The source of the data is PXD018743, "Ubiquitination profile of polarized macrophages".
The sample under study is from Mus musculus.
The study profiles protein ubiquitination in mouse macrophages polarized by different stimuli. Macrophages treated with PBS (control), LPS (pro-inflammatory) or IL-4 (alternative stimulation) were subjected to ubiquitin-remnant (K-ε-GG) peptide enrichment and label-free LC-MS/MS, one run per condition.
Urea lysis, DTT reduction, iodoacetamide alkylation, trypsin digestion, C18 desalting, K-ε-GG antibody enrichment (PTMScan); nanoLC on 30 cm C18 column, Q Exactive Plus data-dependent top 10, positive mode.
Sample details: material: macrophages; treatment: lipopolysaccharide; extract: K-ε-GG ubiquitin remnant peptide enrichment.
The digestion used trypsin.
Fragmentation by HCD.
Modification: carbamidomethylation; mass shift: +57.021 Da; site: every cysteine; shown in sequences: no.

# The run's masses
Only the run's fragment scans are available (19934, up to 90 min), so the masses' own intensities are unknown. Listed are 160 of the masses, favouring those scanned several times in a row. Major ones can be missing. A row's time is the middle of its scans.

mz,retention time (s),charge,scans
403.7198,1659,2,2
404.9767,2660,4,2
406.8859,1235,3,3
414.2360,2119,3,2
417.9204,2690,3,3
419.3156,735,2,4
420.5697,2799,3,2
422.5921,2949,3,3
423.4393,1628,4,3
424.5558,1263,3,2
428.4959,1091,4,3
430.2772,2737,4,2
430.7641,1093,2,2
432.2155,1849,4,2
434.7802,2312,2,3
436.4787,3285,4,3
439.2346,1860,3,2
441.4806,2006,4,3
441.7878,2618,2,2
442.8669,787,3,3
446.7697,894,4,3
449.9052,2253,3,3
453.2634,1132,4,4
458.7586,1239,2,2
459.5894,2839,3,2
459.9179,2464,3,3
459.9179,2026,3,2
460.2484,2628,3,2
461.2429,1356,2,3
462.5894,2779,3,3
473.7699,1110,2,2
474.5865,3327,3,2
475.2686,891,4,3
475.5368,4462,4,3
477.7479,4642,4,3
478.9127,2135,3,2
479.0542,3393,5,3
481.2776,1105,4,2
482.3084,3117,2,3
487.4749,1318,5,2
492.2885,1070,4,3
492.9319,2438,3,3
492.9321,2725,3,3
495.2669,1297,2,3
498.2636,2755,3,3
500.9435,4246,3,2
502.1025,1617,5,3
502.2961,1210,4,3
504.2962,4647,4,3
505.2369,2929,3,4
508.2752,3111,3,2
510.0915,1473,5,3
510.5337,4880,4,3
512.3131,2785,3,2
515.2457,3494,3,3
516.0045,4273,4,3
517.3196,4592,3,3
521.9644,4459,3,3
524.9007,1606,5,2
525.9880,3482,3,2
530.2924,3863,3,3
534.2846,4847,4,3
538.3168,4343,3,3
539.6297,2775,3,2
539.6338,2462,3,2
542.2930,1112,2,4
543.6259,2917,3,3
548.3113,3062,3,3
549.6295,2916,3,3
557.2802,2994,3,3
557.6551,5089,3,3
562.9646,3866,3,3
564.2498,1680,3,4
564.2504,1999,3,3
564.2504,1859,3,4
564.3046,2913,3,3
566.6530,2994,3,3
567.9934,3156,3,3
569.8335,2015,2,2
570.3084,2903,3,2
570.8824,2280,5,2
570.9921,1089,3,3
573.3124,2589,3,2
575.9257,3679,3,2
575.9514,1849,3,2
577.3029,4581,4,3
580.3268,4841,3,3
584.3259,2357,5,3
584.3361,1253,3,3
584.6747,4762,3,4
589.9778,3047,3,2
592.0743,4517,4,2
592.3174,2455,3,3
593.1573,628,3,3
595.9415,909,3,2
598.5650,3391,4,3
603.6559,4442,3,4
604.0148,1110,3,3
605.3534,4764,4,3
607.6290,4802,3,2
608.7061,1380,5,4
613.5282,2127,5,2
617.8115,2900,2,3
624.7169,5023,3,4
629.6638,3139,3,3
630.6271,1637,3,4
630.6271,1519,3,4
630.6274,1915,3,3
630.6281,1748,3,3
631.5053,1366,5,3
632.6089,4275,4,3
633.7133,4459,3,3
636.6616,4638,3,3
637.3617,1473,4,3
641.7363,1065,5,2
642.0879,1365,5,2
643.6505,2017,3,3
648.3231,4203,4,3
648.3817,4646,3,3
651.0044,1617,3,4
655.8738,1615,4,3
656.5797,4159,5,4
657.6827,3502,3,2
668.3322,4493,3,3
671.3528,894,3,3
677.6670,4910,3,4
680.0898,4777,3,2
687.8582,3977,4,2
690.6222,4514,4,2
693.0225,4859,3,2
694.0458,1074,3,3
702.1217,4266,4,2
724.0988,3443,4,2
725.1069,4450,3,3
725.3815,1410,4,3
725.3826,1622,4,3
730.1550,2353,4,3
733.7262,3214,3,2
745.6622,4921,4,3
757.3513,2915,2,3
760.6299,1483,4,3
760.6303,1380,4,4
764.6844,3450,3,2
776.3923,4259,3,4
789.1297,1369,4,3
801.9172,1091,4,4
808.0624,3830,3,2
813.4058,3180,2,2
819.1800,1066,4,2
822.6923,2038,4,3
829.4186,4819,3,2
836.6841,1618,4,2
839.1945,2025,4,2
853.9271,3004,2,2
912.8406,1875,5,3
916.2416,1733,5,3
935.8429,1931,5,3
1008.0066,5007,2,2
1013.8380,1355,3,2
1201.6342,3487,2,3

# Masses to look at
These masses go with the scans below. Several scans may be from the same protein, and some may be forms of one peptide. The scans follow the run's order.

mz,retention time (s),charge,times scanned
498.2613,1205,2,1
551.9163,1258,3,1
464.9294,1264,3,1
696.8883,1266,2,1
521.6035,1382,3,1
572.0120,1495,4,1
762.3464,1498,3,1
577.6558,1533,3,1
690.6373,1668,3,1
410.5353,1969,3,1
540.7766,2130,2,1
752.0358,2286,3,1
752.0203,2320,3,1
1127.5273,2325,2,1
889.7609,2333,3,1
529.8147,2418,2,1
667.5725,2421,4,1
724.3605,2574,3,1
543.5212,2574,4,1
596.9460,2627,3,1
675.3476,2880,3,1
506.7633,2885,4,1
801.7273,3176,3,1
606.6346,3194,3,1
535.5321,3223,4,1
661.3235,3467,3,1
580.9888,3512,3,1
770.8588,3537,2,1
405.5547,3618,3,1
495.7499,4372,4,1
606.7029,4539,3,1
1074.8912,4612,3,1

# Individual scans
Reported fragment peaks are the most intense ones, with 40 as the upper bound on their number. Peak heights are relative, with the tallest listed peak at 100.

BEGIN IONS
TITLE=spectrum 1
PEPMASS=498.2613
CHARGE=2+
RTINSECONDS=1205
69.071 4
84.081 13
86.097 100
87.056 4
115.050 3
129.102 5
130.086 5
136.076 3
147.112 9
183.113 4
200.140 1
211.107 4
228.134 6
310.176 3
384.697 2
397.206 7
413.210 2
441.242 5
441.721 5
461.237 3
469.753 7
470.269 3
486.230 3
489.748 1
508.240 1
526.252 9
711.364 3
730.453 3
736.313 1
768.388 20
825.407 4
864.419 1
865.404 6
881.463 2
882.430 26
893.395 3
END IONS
Fragment assignments: 84.08 -> imm. K-NH3 | 86.10 -> imm. L/I | 87.06 -> imm. N | 129.10 -> y1-H2O | 130.09 -> y1-NH3 | 136.08 -> imm. Y | 147.11 -> y1 | 200.14 -> a2 | 211.11 -> b2-NH3 | 228.13 -> b2 | 310.18 -> y2 | 384.70 -> y5(2+) | 397.21 -> y3 | 441.72 -> y6(2+) | 470.27 -> b3 | 486.23 -> NK[GG]E internal | 489.75 -> prec-NH3(2+) | 508.24 -> y4-H2O | 526.25 -> y4 | 768.39 -> y5 | 864.42 -> y6-H2O | 865.40 -> y6-NH3 | 882.43 -> y6
Best candidate: INK[GG]ESYK - 99%

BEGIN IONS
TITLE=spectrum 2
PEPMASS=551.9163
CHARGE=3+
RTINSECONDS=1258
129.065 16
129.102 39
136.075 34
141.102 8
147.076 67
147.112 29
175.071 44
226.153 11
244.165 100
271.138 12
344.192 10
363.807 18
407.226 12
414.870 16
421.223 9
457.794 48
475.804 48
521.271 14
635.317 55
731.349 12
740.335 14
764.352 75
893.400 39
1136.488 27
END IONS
Fragment assignments: 129.10 -> y1-H2O | 136.08 -> imm. Y | 147.08 -> a2 | 147.11 -> y1 | 175.07 -> b2 | 226.15 -> y2-H2O | 244.17 -> y2 | 344.19 -> TK[GG] internal | 407.23 -> y3 | 521.27 -> y4 | 635.32 -> y5 | 740.34 -> y11(2+) | 764.35 -> y6 | 893.40 -> y7 | 1136.49 -> y9
Best candidate: SSTK[GG]NEEENNYPK - 99%

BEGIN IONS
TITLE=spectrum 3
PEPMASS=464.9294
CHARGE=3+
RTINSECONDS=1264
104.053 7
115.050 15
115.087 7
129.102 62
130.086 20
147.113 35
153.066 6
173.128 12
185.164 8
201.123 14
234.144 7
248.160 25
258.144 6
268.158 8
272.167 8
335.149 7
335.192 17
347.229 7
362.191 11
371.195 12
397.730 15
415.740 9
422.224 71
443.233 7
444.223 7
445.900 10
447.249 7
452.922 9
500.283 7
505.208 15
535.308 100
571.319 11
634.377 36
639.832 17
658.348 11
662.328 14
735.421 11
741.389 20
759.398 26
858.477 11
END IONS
Fragment assignments: 129.10 -> y1-H2O | 130.09 -> y1-NH3 | 147.11 -> y1 | 173.13 -> TV-CO internal | 201.12 -> TV internal | 248.16 -> y2 | 268.16 -> y5(2+) | 335.19 -> y3 | 371.20 -> b6-H2O(2+) | 422.22 -> y4 | 447.25 -> y9(2+) | 500.28 -> b3 | 535.31 -> y5 | 571.32 -> b4 | 634.38 -> y6 | 658.35 -> b5 | 735.42 -> y7 | 741.39 -> b6-H2O | 759.40 -> b6
Best candidate: KK[GG]EASTVLSSTK - 70%; K[GG]KEASTVLSSTK - 25%
Positional isomers that this scan does not fully resolve.

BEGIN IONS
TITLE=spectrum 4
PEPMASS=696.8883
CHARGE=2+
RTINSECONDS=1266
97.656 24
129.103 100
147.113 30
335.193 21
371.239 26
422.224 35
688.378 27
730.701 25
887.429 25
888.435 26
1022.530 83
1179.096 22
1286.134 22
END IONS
Fragment assignments: 129.10 -> y1-H2O | 147.11 -> y1 | 335.19 -> y3 | 371.24 -> b2 | 422.22 -> y4 | 688.38 -> prec-NH3(2+) | 1022.53 -> y10
Best candidate: KK[GG]EASTVLSSTK - 65%; K[GG]KEASTVLSSTK - 20%
Positional isomers that this scan does not fully resolve.

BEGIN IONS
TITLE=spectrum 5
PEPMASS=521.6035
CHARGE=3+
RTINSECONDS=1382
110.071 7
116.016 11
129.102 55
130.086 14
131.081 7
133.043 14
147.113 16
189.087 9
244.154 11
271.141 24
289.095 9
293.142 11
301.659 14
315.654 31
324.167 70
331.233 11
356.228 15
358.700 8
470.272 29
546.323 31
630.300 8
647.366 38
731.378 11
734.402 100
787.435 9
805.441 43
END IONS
Fragment assignments: 129.10 -> y1-H2O | 130.09 -> y1-NH3 | 133.04 -> imm. C(cam) | 147.11 -> y1 | 189.09 -> ST internal | 289.10 -> CQ internal | 315.65 -> b4(2+) | 331.23 -> y3 | 356.23 -> b2 | 358.70 -> y7-H2O(2+) | 470.27 -> b3 | 546.32 -> y5 | 630.30 -> b4 | 647.37 -> y6 | 734.40 -> y7 | 787.44 -> y8-H2O | 805.44 -> y8
Best candidate: IK[GG]NCQASTSQALK - 99%

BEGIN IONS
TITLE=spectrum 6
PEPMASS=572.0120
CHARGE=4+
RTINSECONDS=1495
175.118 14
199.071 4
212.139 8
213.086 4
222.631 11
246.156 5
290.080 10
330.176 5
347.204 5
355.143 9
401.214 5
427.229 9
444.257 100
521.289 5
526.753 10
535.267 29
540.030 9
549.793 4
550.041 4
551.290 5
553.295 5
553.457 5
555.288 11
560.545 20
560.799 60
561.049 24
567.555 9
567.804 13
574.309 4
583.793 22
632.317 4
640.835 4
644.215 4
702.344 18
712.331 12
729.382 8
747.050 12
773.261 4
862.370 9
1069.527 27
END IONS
Fragment assignments: 175.12 -> y1 | 213.09 -> PD internal | 222.63 -> y4(2+) | 246.16 -> y2 | 290.08 -> CE internal | 330.18 -> b2 | 347.20 -> y3 | 355.14 -> PPC internal | 401.21 -> b3 | 427.23 -> y4-NH3 | 444.26 -> y4 | 526.75 -> b9-NH3(2+) | 535.27 -> b9(2+) | 555.29 -> y5-H2O | 583.79 -> b10(2+) | 632.32 -> b11(2+) | 644.22 -> PPCCE internal | 702.34 -> y6 | 712.33 -> b12(2+) | 729.38 -> b6 | 773.26 -> PPCCEE internal | 862.37 -> y7 | 1069.53 -> b9
Best candidate: SK[GG]AAKEPDQPPCCEEPTAR - 98%

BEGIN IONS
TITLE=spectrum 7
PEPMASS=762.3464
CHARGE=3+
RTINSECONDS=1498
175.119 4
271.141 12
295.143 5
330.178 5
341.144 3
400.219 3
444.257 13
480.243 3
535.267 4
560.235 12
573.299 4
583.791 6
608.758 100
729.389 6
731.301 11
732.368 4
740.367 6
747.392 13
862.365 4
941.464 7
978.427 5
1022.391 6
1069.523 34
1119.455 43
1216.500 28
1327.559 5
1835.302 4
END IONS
The same neutral mass as scan 6, in a different charge state and at about the same time. Recurring here: that scan's b2, b6, b9, b9(2+), b10(2+), y1, y4 and y7.
Fragment assignments: 175.12 -> y1 | 330.18 -> b2 | 341.14 -> PDQ internal | 400.22 -> AAKE internal | 444.26 -> y4 | 535.27 -> b9(2+) | 560.24 -> y9(2+) | 573.30 -> y5 | 583.79 -> b10(2+) | 608.76 -> y10(2+) | 729.39 -> b6 | 862.37 -> y7 | 941.46 -> b8 | 978.43 -> y17(2+) | 1022.39 -> y8 | 1069.52 -> b9 | 1119.46 -> y9 | 1216.50 -> y10 | 1327.56 -> y11-NH3
Best candidate: SK[GG]AAKEPDQPPCCEEPTAR - 98%

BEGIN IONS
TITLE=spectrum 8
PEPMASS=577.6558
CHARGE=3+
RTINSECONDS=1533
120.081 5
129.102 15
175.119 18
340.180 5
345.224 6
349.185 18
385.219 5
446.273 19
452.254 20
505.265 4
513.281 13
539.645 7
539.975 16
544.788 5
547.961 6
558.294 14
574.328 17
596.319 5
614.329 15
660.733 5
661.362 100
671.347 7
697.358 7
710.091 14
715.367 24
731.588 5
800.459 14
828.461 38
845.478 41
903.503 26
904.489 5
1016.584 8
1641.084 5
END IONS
Fragment assignments: 120.08 -> b2-NH3(2+) | 175.12 -> y1 | 345.22 -> y3 | 349.19 -> b6-H2O(2+) | 385.22 -> b3 | 446.27 -> y4 | 452.25 -> y7(2+) | 513.28 -> b4 | 574.33 -> y5 | 596.32 -> b5-H2O | 614.33 -> b5 | 661.36 -> y6 | 697.36 -> b6-H2O | 715.37 -> b6 | 800.46 -> a7 | 828.46 -> b7 | 903.50 -> y7 | 1016.58 -> y8
Best candidate: RVEQTTLK[GG]SQTVAR - 99%

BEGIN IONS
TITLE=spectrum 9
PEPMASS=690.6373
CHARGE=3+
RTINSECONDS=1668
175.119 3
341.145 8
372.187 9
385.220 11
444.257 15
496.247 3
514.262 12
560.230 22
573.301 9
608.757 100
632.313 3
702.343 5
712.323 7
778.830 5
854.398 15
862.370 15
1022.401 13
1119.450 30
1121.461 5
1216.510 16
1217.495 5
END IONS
Against scan 7, the neutral mass is about 215.13 Da lighter. Recurring here: scan 7's y4, y5, y7, y8, y9, y9(2+), y10 and y10(2+). Moved by the same mass: scan 7's b6 to 514.26 (b4 here), b9 to 854.40 (b7 here).
Fragment assignments: 175.12 -> y1 | 341.15 -> PDQ internal | 372.19 -> K[GG]E internal | 385.22 -> b3 | 444.26 -> y4 | 496.25 -> b4-H2O | 514.26 -> b4 | 560.23 -> y9(2+) | 573.30 -> y5 | 608.76 -> y10(2+) | 702.34 -> y6 | 778.83 -> y13(2+) | 854.40 -> b7 | 862.37 -> y7 | 1022.40 -> y8 | 1119.45 -> y9 | 1216.51 -> y10
Best candidate: AAK[GG]EPDQPPCCEEPTAR - 99%

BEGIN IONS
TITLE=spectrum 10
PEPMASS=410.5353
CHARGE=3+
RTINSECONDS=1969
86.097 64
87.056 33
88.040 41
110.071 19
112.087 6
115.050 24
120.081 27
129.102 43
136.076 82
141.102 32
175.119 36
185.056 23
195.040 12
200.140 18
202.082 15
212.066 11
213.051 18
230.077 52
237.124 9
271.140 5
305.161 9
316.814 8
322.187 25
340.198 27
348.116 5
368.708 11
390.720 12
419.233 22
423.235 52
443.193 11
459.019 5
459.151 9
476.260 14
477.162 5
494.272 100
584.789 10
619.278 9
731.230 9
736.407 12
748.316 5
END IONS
Fragment assignments: 87.06 -> imm. N | 88.04 -> a1 | 112.09 -> imm. R-NH3 | 120.08 -> imm. F | 136.08 -> imm. Y | 175.12 -> y1 | 202.08 -> a2 | 212.07 -> b2-H2O | 213.05 -> b2-NH3 | 230.08 -> b2 | 305.16 -> y2-NH3 | 322.19 -> y2 | 368.71 -> y5(2+) | 419.23 -> y6(2+) | 423.24 -> y3 | 476.26 -> y4-H2O | 477.16 -> b4-NH3 | 494.27 -> y4 | 736.41 -> y5
Best candidate: DNYTK[GG]ATFR - 99%

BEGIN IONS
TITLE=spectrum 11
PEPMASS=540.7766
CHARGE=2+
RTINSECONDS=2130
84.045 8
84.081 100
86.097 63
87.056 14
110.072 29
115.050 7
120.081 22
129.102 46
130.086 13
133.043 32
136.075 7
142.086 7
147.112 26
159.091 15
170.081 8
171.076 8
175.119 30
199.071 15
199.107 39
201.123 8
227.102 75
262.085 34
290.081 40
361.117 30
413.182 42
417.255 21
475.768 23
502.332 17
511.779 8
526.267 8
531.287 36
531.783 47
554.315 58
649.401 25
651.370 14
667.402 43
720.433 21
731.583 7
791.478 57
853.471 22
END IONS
Fragment assignments: 84.05 -> imm. E-H2O | 84.08 -> imm. K-NH3 | 86.10 -> imm. L/I | 120.08 -> imm. F | 129.10 -> y1-H2O | 130.09 -> y1-NH3 | 133.04 -> a1 | 147.11 -> y1 | 262.09 -> a2 | 290.08 -> b2 | 361.12 -> b3 | 502.33 -> y3 | 531.78 -> prec-H2O(2+) | 649.40 -> y4 | 720.43 -> y5 | 791.48 -> y6
Best candidate: CEAAFK[GG]LK - 99%

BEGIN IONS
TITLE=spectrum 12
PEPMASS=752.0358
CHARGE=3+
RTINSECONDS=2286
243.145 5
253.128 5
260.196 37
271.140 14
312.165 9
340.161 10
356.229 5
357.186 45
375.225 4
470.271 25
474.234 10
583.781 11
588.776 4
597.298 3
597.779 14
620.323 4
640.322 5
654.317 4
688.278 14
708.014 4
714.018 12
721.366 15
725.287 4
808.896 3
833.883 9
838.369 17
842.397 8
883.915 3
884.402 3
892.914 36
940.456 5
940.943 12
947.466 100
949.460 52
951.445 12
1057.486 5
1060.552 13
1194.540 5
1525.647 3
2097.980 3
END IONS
Fragment assignments: 260.20 -> y2 | 340.16 -> b2-NH3 | 356.23 -> K[GG]L internal | 357.19 -> b2 | 375.23 -> y3 | 470.27 -> b3 | 474.23 -> y9(2+) | 588.78 -> b9-H2O(2+) | 597.78 -> b9(2+) | 620.32 -> y6 | 654.32 -> b10(2+) | 714.02 -> y18(3+) | 721.37 -> y7 | 808.90 -> b13-H2O(2+) | 833.88 -> y15-NH3(2+) | 842.40 -> y15(2+) | 883.92 -> y16-H2O(2+) | 884.40 -> y16-NH3(2+) | 892.91 -> y16(2+) | 940.94 -> y17-NH3(2+) | 947.47 -> y9 | 949.46 -> y17(2+) | 1057.49 -> b8 | 1060.55 -> y10 | 1194.54 -> b9
Best candidate: NK[GG]LTQDQDHLPETSGTDIK - 99%

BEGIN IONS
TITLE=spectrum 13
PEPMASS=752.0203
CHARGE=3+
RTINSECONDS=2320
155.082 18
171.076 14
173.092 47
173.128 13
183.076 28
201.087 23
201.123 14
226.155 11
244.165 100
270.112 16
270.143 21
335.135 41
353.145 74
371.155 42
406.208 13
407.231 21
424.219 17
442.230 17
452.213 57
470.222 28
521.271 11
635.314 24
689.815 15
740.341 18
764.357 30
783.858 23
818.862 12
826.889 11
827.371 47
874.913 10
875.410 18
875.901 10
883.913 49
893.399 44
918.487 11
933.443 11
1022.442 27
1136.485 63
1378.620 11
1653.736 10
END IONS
Compared with scan 2, this peptide measures about 600.31 Da heavier. The peaks in common include scan 2's y2, y3, y4, y5, y6, y7, y9 and y11(2+).
Fragment assignments: 173.09 -> a2 | 173.13 -> TV-CO internal | 183.08 -> b2-H2O | 201.09 -> b2 | 201.12 -> TV internal | 226.16 -> y2-H2O | 244.17 -> y2 | 371.16 -> b4-H2O | 407.23 -> y3 | 470.22 -> b5-H2O | 521.27 -> y4 | 635.31 -> y5 | 689.82 -> y10(2+) | 740.34 -> y11(2+) | 764.36 -> y6 | 783.86 -> y12(2+) | 818.86 -> y13-NH3(2+) | 827.37 -> y13(2+) | 874.91 -> y14-H2O(2+) | 875.41 -> y14-H2O(2+)+i | 883.91 -> y14(2+) | 893.40 -> y7 | 933.44 -> y15(2+) | 1022.44 -> y8 | 1136.49 -> y9 | 1378.62 -> y10 | 1653.74 -> y13
Best candidate: EASTVLSSTK[GG]NEEENNYPK - 99%

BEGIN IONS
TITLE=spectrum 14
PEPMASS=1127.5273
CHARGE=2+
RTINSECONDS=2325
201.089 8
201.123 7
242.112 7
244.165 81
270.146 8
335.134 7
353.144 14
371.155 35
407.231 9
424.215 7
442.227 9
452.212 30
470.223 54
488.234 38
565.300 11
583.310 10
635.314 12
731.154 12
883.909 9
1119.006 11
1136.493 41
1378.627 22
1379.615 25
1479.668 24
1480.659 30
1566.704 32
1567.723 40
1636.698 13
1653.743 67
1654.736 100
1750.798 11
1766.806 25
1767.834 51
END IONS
The same neutral mass as scan 13, in a different charge state and at about the same time. The peaks in common include scan 13's b2, y2, y3, y5, y9, y10, y13 and y14(2+).
Fragment assignments: 201.09 -> b2 | 201.12 -> TV internal | 244.17 -> y2 | 371.16 -> b4-H2O | 407.23 -> y3 | 470.22 -> b5-H2O | 488.23 -> b5 | 583.31 -> b6-H2O | 635.31 -> y5 | 883.91 -> y14(2+) | 1119.01 -> prec-NH3(2+) | 1136.49 -> y9 | 1378.63 -> y10 | 1479.67 -> y11 | 1480.66 -> y11+i | 1566.70 -> y12 | 1636.70 -> y13-NH3 | 1653.74 -> y13 | 1654.74 -> y13+i | 1766.81 -> y14
Best candidate: EASTVLSSTK[GG]NEEENNYPK - 99%

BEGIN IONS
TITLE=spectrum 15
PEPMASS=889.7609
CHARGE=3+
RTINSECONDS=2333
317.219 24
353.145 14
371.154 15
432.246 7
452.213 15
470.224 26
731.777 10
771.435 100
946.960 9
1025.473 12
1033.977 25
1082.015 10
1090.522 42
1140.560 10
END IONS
Against scan 13, the neutral mass is about 413.22 Da heavier. Moved by the same mass, divided by the ion's charge: that scan's y11(2+) to 946.96 (y15(2+) here), y13(2+) to 1033.98 (y17(2+) here), y14(2+) to 1090.52 (y18(2+) here).
Fragment assignments: 317.22 -> y3 | 371.15 -> b4-H2O | 432.25 -> y4 | 470.22 -> b5-H2O | 771.44 -> y6 | 946.96 -> y15(2+) | 1025.47 -> y17-NH3(2+) | 1033.98 -> y17(2+) | 1082.02 -> y18-NH3(2+) | 1090.52 -> y18(2+)
Best candidate: EASTVLSSTKNEEENNYPK[GG]DGIK - 90%

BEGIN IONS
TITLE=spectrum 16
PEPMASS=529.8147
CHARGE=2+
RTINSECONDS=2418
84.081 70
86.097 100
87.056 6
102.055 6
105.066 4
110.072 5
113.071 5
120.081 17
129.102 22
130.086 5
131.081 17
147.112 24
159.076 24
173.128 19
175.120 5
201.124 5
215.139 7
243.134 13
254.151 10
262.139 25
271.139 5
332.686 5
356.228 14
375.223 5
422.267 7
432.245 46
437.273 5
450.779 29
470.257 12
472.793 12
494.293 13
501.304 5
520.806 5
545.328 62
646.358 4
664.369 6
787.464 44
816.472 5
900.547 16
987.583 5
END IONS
Fragment assignments: 84.08 -> imm. K-NH3 | 86.10 -> imm. L/I | 129.10 -> y1-H2O | 130.09 -> y1-NH3 | 131.08 -> a2 | 147.11 -> y1 | 159.08 -> b2 | 173.13 -> SL-CO internal | 201.12 -> SL internal | 254.15 -> b3-H2O | 262.14 -> y2 | 356.23 -> LK[GG] internal | 375.22 -> y3 | 432.25 -> y4 | 450.78 -> y7(2+) | 494.29 -> y8(2+) | 520.81 -> prec-H2O(2+) | 545.33 -> y5 | 787.46 -> y6 | 900.55 -> y7 | 987.58 -> y8
Best candidate: ASLK[GG]LGLDK - 99%

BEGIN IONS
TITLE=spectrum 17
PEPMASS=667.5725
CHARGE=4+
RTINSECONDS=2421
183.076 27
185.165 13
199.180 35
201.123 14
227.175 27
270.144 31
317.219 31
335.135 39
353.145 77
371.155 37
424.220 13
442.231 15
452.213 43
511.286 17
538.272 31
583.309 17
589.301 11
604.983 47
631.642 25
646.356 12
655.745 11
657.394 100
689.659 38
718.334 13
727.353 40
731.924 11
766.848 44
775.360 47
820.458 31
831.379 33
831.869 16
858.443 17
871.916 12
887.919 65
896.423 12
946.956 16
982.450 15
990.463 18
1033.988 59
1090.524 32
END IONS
The same neutral mass as scan 15, at another charge. A modification may sit on another residue here, which would move the fragments between the two sites. Shared peaks include scan 15's y3, y15(2+), y17(2+) and y18(2+).
Fragment assignments: 183.08 -> b2-H2O | 201.12 -> TV internal | 317.22 -> y3 | 371.16 -> b4-H2O | 511.29 -> PKDGI internal | 583.31 -> b6-H2O | 589.30 -> y10(2+) | 631.64 -> y15(3+) | 657.39 -> y6 | 689.66 -> y17(3+) | 718.33 -> y12(2+) | 727.35 -> y18(3+) | 766.85 -> y13-NH3(2+) | 775.36 -> y13(2+) | 820.46 -> y7 | 887.92 -> y14-NH3(2+) | 896.42 -> y14(2+) | 946.96 -> y15(2+) | 990.46 -> y16(2+) | 1033.99 -> y17(2+) | 1090.52 -> y18(2+)
Best candidate: EASTVLSSTK[GG]NEEENNYPKDGIK - 99%

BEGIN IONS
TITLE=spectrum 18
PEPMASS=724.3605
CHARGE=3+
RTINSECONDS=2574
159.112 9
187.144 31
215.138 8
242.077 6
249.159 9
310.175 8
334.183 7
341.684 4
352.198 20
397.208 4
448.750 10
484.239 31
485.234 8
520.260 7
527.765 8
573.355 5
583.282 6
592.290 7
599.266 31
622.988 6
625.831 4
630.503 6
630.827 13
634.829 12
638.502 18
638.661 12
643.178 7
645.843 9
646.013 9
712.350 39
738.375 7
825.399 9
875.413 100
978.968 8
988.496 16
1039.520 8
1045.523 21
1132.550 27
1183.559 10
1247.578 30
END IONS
Fragment assignments: 187.14 -> a2 | 215.14 -> b2 | 310.18 -> y2 | 334.18 -> b3-H2O | 352.20 -> b3 | 397.21 -> y3 | 484.24 -> y4 | 520.26 -> b9(2+) | 583.28 -> b11-H2O(2+) | 592.29 -> b11(2+) | 599.27 -> y5 | 712.35 -> y6 | 875.41 -> y7 | 978.97 -> y17(2+) | 988.50 -> y8 | 1039.52 -> b9 | 1045.52 -> y9 | 1132.55 -> y10 | 1183.56 -> b11 | 1247.58 -> y11
Best candidate: TIHGSK[GG]SVDSGIYLDSSYK - 99%

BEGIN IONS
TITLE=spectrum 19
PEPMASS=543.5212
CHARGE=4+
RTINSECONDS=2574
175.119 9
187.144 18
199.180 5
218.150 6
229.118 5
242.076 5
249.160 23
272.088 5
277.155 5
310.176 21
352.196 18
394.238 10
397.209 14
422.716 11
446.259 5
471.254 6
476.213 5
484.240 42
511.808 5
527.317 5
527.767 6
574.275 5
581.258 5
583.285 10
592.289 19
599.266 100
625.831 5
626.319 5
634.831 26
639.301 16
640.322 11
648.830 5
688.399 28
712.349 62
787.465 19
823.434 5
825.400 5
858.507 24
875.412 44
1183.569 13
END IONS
Same neutral mass as scan 18, in a different charge state and at about the same time. Recurring here: scan 18's b11, b11(2+), y2, y3, y4, y5, y6 and y7.
Fragment assignments: 187.14 -> a2 | 229.12 -> LD internal | 249.16 -> IY-CO internal | 277.16 -> IY internal | 310.18 -> y2 | 352.20 -> b3 | 397.21 -> y3 | 484.24 -> y4 | 581.26 -> y5-H2O | 583.29 -> b11-H2O(2+) | 592.29 -> b11(2+) | 599.27 -> y5 | 640.32 -> b12-NH3(2+) | 648.83 -> b12(2+) | 712.35 -> y6 | 875.41 -> y7 | 1183.57 -> b11
Best candidate: TIHGSK[GG]SVDSGIYLDSSYK - 90%

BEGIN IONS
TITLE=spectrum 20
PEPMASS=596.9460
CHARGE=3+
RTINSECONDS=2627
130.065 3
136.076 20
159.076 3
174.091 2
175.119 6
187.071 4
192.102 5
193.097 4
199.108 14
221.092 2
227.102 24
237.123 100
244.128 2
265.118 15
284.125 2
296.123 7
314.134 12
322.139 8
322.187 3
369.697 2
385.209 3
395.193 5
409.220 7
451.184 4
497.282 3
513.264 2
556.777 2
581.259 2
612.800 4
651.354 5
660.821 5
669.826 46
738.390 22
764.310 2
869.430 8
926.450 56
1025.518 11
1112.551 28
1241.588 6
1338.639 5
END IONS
Fragment assignments: 136.08 -> imm. Y | 159.08 -> GE-CO internal | 175.12 -> y1 | 187.07 -> GE internal | 193.10 -> YG-CO internal | 199.11 -> EP-CO internal | 221.09 -> YG internal | 227.10 -> EP internal | 237.12 -> a2 | 244.13 -> SVG internal | 265.12 -> b2 | 284.13 -> GEP internal | 296.12 -> PES-H2O internal | 314.13 -> PES internal | 322.14 -> b3 | 322.19 -> y2 | 369.70 -> y5(2+) | 409.22 -> y3 | 451.18 -> b4 | 513.26 -> y8(2+) | 556.78 -> y9(2+) | 651.35 -> y4 | 660.82 -> y11-H2O(2+) | 669.83 -> y11(2+) | 738.39 -> y5 | 764.31 -> b7 | 869.43 -> y6 | 926.45 -> y7 | 1025.52 -> y8 | 1112.55 -> y9 | 1241.59 -> y10 | 1338.64 -> y11
Best candidate: TYGEPESVGMSK[GG]SFR - 99%

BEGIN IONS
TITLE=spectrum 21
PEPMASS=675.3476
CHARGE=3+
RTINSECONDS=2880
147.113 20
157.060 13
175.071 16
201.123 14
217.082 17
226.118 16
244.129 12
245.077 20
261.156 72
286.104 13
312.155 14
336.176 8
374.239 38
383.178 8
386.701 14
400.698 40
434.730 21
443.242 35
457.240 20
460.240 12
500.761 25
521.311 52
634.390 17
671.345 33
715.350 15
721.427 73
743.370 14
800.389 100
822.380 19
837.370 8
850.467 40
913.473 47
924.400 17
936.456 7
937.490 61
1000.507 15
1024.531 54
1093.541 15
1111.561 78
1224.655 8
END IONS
Fragment assignments: 147.11 -> y1 | 157.06 -> SS-H2O internal | 175.07 -> SS internal | 201.12 -> LS internal | 217.08 -> SE internal | 244.13 -> y2-NH3 | 245.08 -> DE internal | 261.16 -> y2 | 336.18 -> b5(2+) | 374.24 -> y3 | 400.70 -> b6(2+) | 457.24 -> b7(2+) | 500.76 -> b8(2+) | 521.31 -> y4 | 634.39 -> y5 | 671.35 -> b5 | 721.43 -> y6 | 743.37 -> b13-H2O(2+) | 800.39 -> b6 | 850.47 -> y7 | 913.47 -> b7 | 937.49 -> y8 | 1000.51 -> b8 | 1024.53 -> y9 | 1093.54 -> y10-H2O | 1111.56 -> y10 | 1224.66 -> y11
Best candidate: KK[GG]GQDELSSSESLFINK - 65%; K[GG]KGQDELSSSESLFINK - 30%
Positional isomers that this scan does not fully resolve.

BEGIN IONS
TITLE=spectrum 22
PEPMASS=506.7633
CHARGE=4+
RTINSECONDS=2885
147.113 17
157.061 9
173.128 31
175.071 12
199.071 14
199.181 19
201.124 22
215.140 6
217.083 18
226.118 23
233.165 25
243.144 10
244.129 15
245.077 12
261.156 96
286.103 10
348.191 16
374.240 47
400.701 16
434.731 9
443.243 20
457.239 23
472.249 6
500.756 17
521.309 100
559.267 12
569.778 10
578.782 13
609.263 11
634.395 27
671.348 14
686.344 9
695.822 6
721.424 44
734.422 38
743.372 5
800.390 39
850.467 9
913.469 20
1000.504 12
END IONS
Fragment assignments: 147.11 -> y1 | 157.06 -> SS-H2O internal | 173.13 -> LS-CO internal | 175.07 -> SS internal | 199.07 -> SE-H2O internal | 201.12 -> LS internal | 217.08 -> SE internal | 243.14 -> y2-H2O | 244.13 -> y2-NH3 | 245.08 -> DE internal | 261.16 -> y2 | 348.19 -> SLF internal | 374.24 -> y3 | 400.70 -> b6(2+) | 457.24 -> b7(2+) | 500.76 -> b8(2+) | 521.31 -> y4 | 578.78 -> b10-H2O(2+) | 634.40 -> y5 | 671.35 -> b5 | 695.82 -> b12(2+) | 721.42 -> y6 | 800.39 -> b6 | 850.47 -> y7 | 913.47 -> b7 | 1000.50 -> b8
Best candidate: KK[GG]GQDELSSSESLFINK - 80%; K[GG]KGQDELSSSESLFINK - 20%
Positional isomers that this scan does not fully resolve.

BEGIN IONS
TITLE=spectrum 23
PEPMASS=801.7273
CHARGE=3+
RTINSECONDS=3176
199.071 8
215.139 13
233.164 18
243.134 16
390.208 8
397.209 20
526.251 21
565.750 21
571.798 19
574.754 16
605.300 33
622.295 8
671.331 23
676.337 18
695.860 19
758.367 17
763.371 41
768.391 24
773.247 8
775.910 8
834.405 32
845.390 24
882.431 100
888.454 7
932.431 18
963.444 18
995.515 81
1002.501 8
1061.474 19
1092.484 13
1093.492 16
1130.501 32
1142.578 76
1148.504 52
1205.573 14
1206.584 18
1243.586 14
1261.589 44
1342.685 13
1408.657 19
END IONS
Relative to scan 1, this peptide measures about 1407.65 Da heavier. Recurring here: scan 1's y3, y4, y5 and y6.
Fragment assignments: 215.14 -> EL-CO internal | 243.13 -> EL internal | 397.21 -> y3 | 526.25 -> y4 | 565.75 -> b11-H2O(2+) | 571.80 -> y8(2+) | 574.75 -> b11(2+) | 622.30 -> b12-H2O(2+) | 671.33 -> b6 | 758.37 -> b7 | 768.39 -> y5 | 845.39 -> b8 | 882.43 -> y6 | 932.43 -> b9 | 995.52 -> y7 | 1061.47 -> b10 | 1130.50 -> b11-H2O | 1142.58 -> y8 | 1148.50 -> b11 | 1243.59 -> b12-H2O | 1261.59 -> b12 | 1342.69 -> y10 | 1408.66 -> b13
Best candidate: KGQDELSSSESLFINK[GG]ESYK - 99%

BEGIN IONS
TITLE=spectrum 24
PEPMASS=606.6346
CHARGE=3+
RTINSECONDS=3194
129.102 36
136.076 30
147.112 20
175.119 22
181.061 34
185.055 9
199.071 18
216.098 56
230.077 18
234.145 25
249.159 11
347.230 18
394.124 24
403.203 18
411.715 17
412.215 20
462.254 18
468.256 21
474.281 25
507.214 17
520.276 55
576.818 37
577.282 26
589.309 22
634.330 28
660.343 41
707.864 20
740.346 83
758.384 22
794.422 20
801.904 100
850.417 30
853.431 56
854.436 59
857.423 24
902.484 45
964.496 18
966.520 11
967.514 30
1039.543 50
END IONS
Fragment assignments: 175.12 -> y1 | 199.07 -> b2-NH3 | 216.10 -> b2 | 474.28 -> y3 | 520.28 -> y7(2+) | 576.82 -> y8(2+) | 589.31 -> y4 | 634.33 -> y9(2+) | 660.34 -> y5 | 707.86 -> y10(2+) | 758.38 -> y11(2+) | 801.90 -> y12(2+) | 857.42 -> y13-NH3(2+) | 902.48 -> y6 | 1039.54 -> y7
Best candidate: SQSTFDIHK[GG]ADWIR - 99%

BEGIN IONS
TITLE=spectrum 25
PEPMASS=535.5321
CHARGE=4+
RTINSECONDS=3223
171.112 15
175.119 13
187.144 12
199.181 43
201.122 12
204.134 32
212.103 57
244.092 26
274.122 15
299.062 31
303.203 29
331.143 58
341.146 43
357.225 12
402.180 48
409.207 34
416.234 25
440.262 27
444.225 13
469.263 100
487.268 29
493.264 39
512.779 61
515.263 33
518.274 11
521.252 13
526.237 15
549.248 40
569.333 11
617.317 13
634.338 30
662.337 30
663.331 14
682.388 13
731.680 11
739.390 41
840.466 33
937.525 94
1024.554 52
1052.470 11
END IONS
Fragment assignments: 171.11 -> GI internal | 201.12 -> LS internal | 204.13 -> y2 | 212.10 -> PN internal | 244.09 -> NE internal | 274.12 -> b2 | 303.20 -> y3 | 331.14 -> b3 | 341.15 -> PNE internal | 402.18 -> CGIA internal | 416.23 -> a4 | 440.26 -> y4 | 444.23 -> b4 | 469.26 -> y8(2+) | 487.27 -> a5 | 493.26 -> y13(3+) | 512.78 -> y9(2+) | 515.26 -> b5 | 634.34 -> a6 | 662.34 -> b6 | 739.39 -> y13(2+) | 840.47 -> y7 | 937.53 -> y8 | 1024.55 -> y9
Best candidate: ICGIAFPNELSPSAK[GG]HVGK - 99%

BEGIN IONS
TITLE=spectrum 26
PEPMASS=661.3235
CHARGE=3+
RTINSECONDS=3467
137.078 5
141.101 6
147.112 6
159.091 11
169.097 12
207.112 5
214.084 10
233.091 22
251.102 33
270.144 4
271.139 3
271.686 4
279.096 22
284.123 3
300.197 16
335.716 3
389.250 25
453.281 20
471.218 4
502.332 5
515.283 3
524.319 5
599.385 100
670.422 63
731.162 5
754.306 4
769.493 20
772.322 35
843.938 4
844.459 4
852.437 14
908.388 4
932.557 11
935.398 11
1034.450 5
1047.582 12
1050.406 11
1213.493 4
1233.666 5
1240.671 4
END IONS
Fragment assignments: 141.10 -> PA-CO internal | 147.11 -> y1 | 159.09 -> imm. W | 169.10 -> PA internal | 251.10 -> a2 | 270.14 -> PAT internal | 279.10 -> b2 | 284.12 -> DPA internal | 300.20 -> y4(2+) | 335.72 -> y5(2+) | 389.25 -> y2 | 453.28 -> PLK[GG] internal | 471.22 -> PATNS internal | 502.33 -> y3 | 515.28 -> y8-H2O(2+) | 524.32 -> APLK[GG] internal | 599.39 -> y4 | 670.42 -> y5 | 769.49 -> y6 | 843.94 -> y14-NH3(2+) | 852.44 -> y14(2+) | 932.56 -> y7 | 935.40 -> b8 | 1047.58 -> y8 | 1050.41 -> b9 | 1213.49 -> b10 | 1233.67 -> y9
Best candidate: YDPATNSWDYVAPLK[GG]K - 98%

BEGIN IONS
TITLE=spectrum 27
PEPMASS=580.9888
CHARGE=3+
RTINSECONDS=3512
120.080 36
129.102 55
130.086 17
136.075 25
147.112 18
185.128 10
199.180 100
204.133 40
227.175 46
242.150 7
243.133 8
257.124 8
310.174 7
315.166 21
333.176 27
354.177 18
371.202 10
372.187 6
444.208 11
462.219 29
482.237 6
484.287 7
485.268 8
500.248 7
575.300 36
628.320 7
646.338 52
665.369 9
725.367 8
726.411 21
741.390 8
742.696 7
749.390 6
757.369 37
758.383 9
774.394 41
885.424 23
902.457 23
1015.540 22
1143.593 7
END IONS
Fragment assignments: 129.10 -> y1-H2O | 130.09 -> y1-NH3 | 147.11 -> y1 | 185.13 -> AL internal | 199.18 -> a2 | 204.13 -> y2 | 227.18 -> b2 | 242.15 -> QL internal | 243.13 -> LE internal | 257.12 -> QQ internal | 315.17 -> y3-H2O | 333.18 -> y3 | 354.18 -> EK[GG]-H2O internal | 371.20 -> K[GG]Q internal | 372.19 -> EK[GG] internal | 444.21 -> y4-H2O | 462.22 -> y4 | 482.24 -> EK[GG]Q-H2O internal | 484.29 -> b7(2+) | 485.27 -> LEK[GG] internal | 500.25 -> EK[GG]Q internal | 575.30 -> y5 | 628.32 -> y6-H2O | 646.34 -> y6 | 726.41 -> b5 | 757.37 -> y7-NH3 | 774.39 -> y7 | 885.42 -> y8-NH3 | 902.46 -> y8 | 1015.54 -> y9 | 1143.59 -> y10
Best candidate: LLEK[GG]QLQQALEEGK - 99%

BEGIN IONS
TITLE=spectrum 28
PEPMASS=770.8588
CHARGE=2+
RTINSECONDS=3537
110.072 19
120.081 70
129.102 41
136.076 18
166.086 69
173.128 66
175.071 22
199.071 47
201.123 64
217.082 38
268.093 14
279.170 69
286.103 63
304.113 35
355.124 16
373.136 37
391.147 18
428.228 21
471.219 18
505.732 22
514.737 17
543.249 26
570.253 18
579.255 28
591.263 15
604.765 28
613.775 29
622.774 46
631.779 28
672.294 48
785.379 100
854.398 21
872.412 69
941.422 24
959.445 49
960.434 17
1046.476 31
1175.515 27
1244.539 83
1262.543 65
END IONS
Fragment assignments: 120.08 -> imm. F | 166.09 -> y1 | 173.13 -> LS-CO internal | 175.07 -> SS internal | 199.07 -> SE-H2O internal | 201.12 -> LS internal | 217.08 -> SE internal | 279.17 -> y2 | 286.10 -> SSE-H2O internal | 304.11 -> SSE internal | 355.12 -> QDE-H2O internal | 373.14 -> QDE internal | 391.15 -> SSSE internal | 428.23 -> b3 | 471.22 -> b8-H2O(2+) | 514.74 -> b9-H2O(2+) | 543.25 -> b4 | 579.26 -> b10-H2O(2+) | 622.77 -> b11-H2O(2+) | 631.78 -> b11(2+) | 672.29 -> b5 | 785.38 -> b6 | 854.40 -> b7-H2O | 872.41 -> b7 | 941.42 -> b8-H2O | 959.45 -> b8 | 1046.48 -> b9 | 1175.52 -> b10 | 1244.54 -> b11-H2O | 1262.54 -> b11
Best candidate: K[GG]GQDELSSSESLF - 99%

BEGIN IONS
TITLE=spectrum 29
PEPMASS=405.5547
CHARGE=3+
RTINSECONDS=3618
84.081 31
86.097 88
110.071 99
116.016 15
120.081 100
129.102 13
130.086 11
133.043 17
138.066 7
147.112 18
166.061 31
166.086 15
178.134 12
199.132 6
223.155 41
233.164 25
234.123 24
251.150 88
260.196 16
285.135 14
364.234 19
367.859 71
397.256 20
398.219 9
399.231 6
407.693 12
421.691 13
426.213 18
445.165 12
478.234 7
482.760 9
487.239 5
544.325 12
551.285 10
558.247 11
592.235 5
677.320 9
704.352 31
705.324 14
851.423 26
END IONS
Fragment assignments: 84.08 -> imm. K-NH3 | 86.10 -> imm. L/I | 110.07 -> imm. H | 120.08 -> imm. F | 129.10 -> y1-H2O | 130.09 -> y1-NH3 | 133.04 -> imm. C(cam) | 147.11 -> y1 | 199.13 -> y3(2+) | 223.16 -> a2 | 251.15 -> b2 | 260.20 -> y2 | 285.14 -> FH internal | 364.23 -> b3 | 367.86 -> y8(3+) | 397.26 -> y3 | 398.22 -> HLF internal | 426.21 -> y6(2+) | 445.17 -> CFH internal | 478.23 -> b7(2+) | 482.76 -> y7(2+) | 544.33 -> y4 | 551.29 -> y8(2+) | 558.25 -> HLFC internal | 592.24 -> FCFH internal | 704.35 -> y5 | 851.42 -> y6
Best candidate: LHLFCFHLK - 99%

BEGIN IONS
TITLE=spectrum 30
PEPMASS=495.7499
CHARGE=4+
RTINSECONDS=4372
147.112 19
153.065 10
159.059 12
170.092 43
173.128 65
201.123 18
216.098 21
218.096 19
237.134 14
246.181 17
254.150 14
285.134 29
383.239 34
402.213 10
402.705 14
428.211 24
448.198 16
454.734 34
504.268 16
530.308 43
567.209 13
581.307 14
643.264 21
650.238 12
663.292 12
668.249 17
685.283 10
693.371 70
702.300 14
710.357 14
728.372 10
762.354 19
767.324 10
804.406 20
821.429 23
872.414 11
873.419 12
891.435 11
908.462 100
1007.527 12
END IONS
Fragment assignments: 147.11 -> y1 | 173.13 -> TV-CO internal | 201.12 -> TV internal | 216.10 -> SQ internal | 218.10 -> a2 | 237.13 -> HV internal | 246.18 -> y2 | 285.13 -> FH internal | 383.24 -> y3 | 402.71 -> y6-NH3(2+) | 448.20 -> YFH internal | 454.73 -> y7(2+) | 504.27 -> y8(2+) | 530.31 -> y4 | 581.31 -> y10-H2O(2+) | 693.37 -> y5 | 702.30 -> b6 | 804.41 -> y6-NH3 | 821.43 -> y6 | 872.41 -> b8 | 873.42 -> b8+i | 891.44 -> y7-NH3 | 908.46 -> y7 | 1007.53 -> y8
Best candidate: NMFHATVATVSQYFHVK - 99%

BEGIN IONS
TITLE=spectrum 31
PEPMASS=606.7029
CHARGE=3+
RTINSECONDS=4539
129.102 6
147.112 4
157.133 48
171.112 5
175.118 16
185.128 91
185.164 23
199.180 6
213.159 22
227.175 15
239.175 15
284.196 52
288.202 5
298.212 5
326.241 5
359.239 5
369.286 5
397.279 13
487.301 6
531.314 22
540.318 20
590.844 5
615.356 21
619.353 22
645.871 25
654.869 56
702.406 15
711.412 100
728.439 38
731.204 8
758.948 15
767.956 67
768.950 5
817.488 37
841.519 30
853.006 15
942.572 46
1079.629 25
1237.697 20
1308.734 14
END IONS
Fragment assignments: 157.13 -> a2 | 171.11 -> AV internal | 175.12 -> y1 | 185.13 -> b2 | 185.16 -> VL-CO internal | 199.18 -> LL-CO internal | 213.16 -> VL internal | 227.18 -> LL internal | 284.20 -> b3 | 288.20 -> y2 | 298.21 -> LLA internal | 326.24 -> VLL internal | 359.24 -> y3 | 369.29 -> a4 | 397.28 -> b4 | 487.30 -> y4 | 531.31 -> y9-H2O(2+) | 540.32 -> y9(2+) | 590.84 -> y10(2+) | 615.36 -> y5 | 619.35 -> y11(2+) | 645.87 -> y12-H2O(2+) | 654.87 -> y12(2+) | 702.41 -> y13-H2O(2+) | 711.41 -> y13(2+) | 728.44 -> y6 | 758.95 -> y14-H2O(2+) | 767.96 -> y14(2+) | 817.49 -> y15(2+) | 841.52 -> y7 | 853.01 -> y16(2+) | 942.57 -> y8 | 1079.63 -> y9 | 1237.70 -> y11 | 1308.73 -> y12
Best candidate: LAVLLAGTHTLLQQALR - 99%

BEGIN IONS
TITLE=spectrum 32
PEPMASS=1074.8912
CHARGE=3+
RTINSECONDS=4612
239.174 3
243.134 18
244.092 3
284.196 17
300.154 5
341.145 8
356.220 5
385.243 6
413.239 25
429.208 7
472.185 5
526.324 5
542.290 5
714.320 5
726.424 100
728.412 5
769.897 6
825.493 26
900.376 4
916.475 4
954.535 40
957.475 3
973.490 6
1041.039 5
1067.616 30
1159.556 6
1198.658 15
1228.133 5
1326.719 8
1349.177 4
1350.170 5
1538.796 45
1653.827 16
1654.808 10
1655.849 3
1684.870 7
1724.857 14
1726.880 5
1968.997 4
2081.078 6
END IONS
Fragment assignments: 243.13 -> LE internal | 244.09 -> NE internal | 284.20 -> b3 | 341.15 -> PDQ internal | 356.22 -> ILE internal | 385.24 -> a4 | 413.24 -> b4 | 429.21 -> K[GG]AD internal | 472.19 -> PDQM internal | 526.32 -> b5 | 542.29 -> LK[GG]AD internal | 726.42 -> y6 | 769.90 -> y13(2+) | 825.49 -> y7 | 954.54 -> y8 | 1067.62 -> y9 | 1198.66 -> y10 | 1326.72 -> y11 | 1349.18 -> y23(2+) | 1538.80 -> y13 | 1653.83 -> y14 | 1684.87 -> b15 | 1724.86 -> y15
Best candidate: GILEINETSSVLK[GG]ADPDQMIEVPNNIIR - 90%

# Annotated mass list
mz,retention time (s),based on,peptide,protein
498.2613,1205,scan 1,INK[GG]ESYK,Mndal (or a close relative)
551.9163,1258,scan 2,SSTK[GG]NEEENNYPK,Mndal
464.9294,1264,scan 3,KK[GG]EASTVLSSTK (site uncertain),Mndal
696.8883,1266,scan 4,KK[GG]EASTVLSSTK (site uncertain),Mndal
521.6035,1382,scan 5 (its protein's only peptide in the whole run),IK[GG]NCQASTSQALK,Rad54l2 (rests on one peptide)
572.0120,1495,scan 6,SK[GG]AAKEPDQPPCCEEPTAR,Mndal (or a close relative)
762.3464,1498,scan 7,SK[GG]AAKEPDQPPCCEEPTAR,Mndal (or a close relative)
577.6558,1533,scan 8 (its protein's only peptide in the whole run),RVEQTTLK[GG]SQTVAR,Tbc1d13 (rests on one peptide)
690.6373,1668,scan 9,AAK[GG]EPDQPPCCEEPTAR,Mndal (or a close relative)
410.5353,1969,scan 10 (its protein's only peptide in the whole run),DNYTK[GG]ATFR,Naip1 (or a close relative) (rests on one peptide)
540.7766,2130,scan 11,CEAAFK[GG]LK,Chd8
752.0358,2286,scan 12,NK[GG]LTQDQDHLPETSGTDIK,Mndal
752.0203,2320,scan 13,EASTVLSSTK[GG]NEEENNYPK,Mndal
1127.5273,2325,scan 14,EASTVLSSTK[GG]NEEENNYPK,Mndal
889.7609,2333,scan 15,EASTVLSSTKNEEENNYPK[GG]DGIK,Mndal
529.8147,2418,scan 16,ASLK[GG]LGLDK,Chd8 (or a close relative)
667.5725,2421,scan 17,EASTVLSSTK[GG]NEEENNYPKDGIK,Mndal
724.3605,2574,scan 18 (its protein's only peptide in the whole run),TIHGSK[GG]SVDSGIYLDSSYK,Casp3 (rests on one peptide)
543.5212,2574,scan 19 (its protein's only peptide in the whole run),TIHGSK[GG]SVDSGIYLDSSYK,Casp3 (rests on one peptide)
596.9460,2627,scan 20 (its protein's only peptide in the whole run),TYGEPESVGMSK[GG]SFR,Emd (rests on one peptide)
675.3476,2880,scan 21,KK[GG]GQDELSSSESLFINK (site uncertain),Mndal (or a close relative)
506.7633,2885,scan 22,KK[GG]GQDELSSSESLFINK (site uncertain),Mndal (or a close relative)
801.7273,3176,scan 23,KGQDELSSSESLFINK[GG]ESYK,Mndal (or a close relative)
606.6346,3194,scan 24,SQSTFDIHK[GG]ADWIR,Chd8
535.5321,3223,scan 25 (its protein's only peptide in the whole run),ICGIAFPNELSPSAK[GG]HVGK,Igsf6 (rests on one peptide)
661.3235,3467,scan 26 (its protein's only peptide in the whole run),YDPATNSWDYVAPLK[GG]K,Klhl22 (rests on one peptide)
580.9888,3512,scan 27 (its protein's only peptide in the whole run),LLEK[GG]QLQQALEEGK,Iffo1 (rests on one peptide)
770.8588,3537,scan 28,K[GG]GQDELSSSESLF,Mndal (or a close relative)
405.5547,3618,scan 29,LHLFCFHLK,Mndal (or a close relative)
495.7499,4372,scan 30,NMFHATVATVSQYFHVK,Mndal (or a close relative)
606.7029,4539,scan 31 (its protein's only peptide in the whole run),LAVLLAGTHTLLQQALR,Commd5 (rests on one peptide)
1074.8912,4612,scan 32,GILEINETSSVLK[GG]ADPDQMIEVPNNIIR,Mndal

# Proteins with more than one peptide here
- Scans 1, 2, 3, 4, 6, 7, 9, 12, 13, 14, 15, 17, 21, 22, 23, 28, 29, 30 and 32: 14 peptides of Myeloid cell nuclear differentiation antigen-like protein (Mndal, D0QMC3). These scans cover residues 102-122, 143-161, 255-273, 337-353, 379-406, 472-480 and 506-530 of its 538 residues. 8 of the peptides could also come from a close relative.
- Scans 11, 16 and 24: 3 peptides of Chromodomain-helicase-DNA-binding protein 8 (Chd8, Q09XV5). These scans cover residues 1273-1281, 1542-1555 and 1782-1789 of its 2582 residues. 1 of the peptides could also come from a close relative.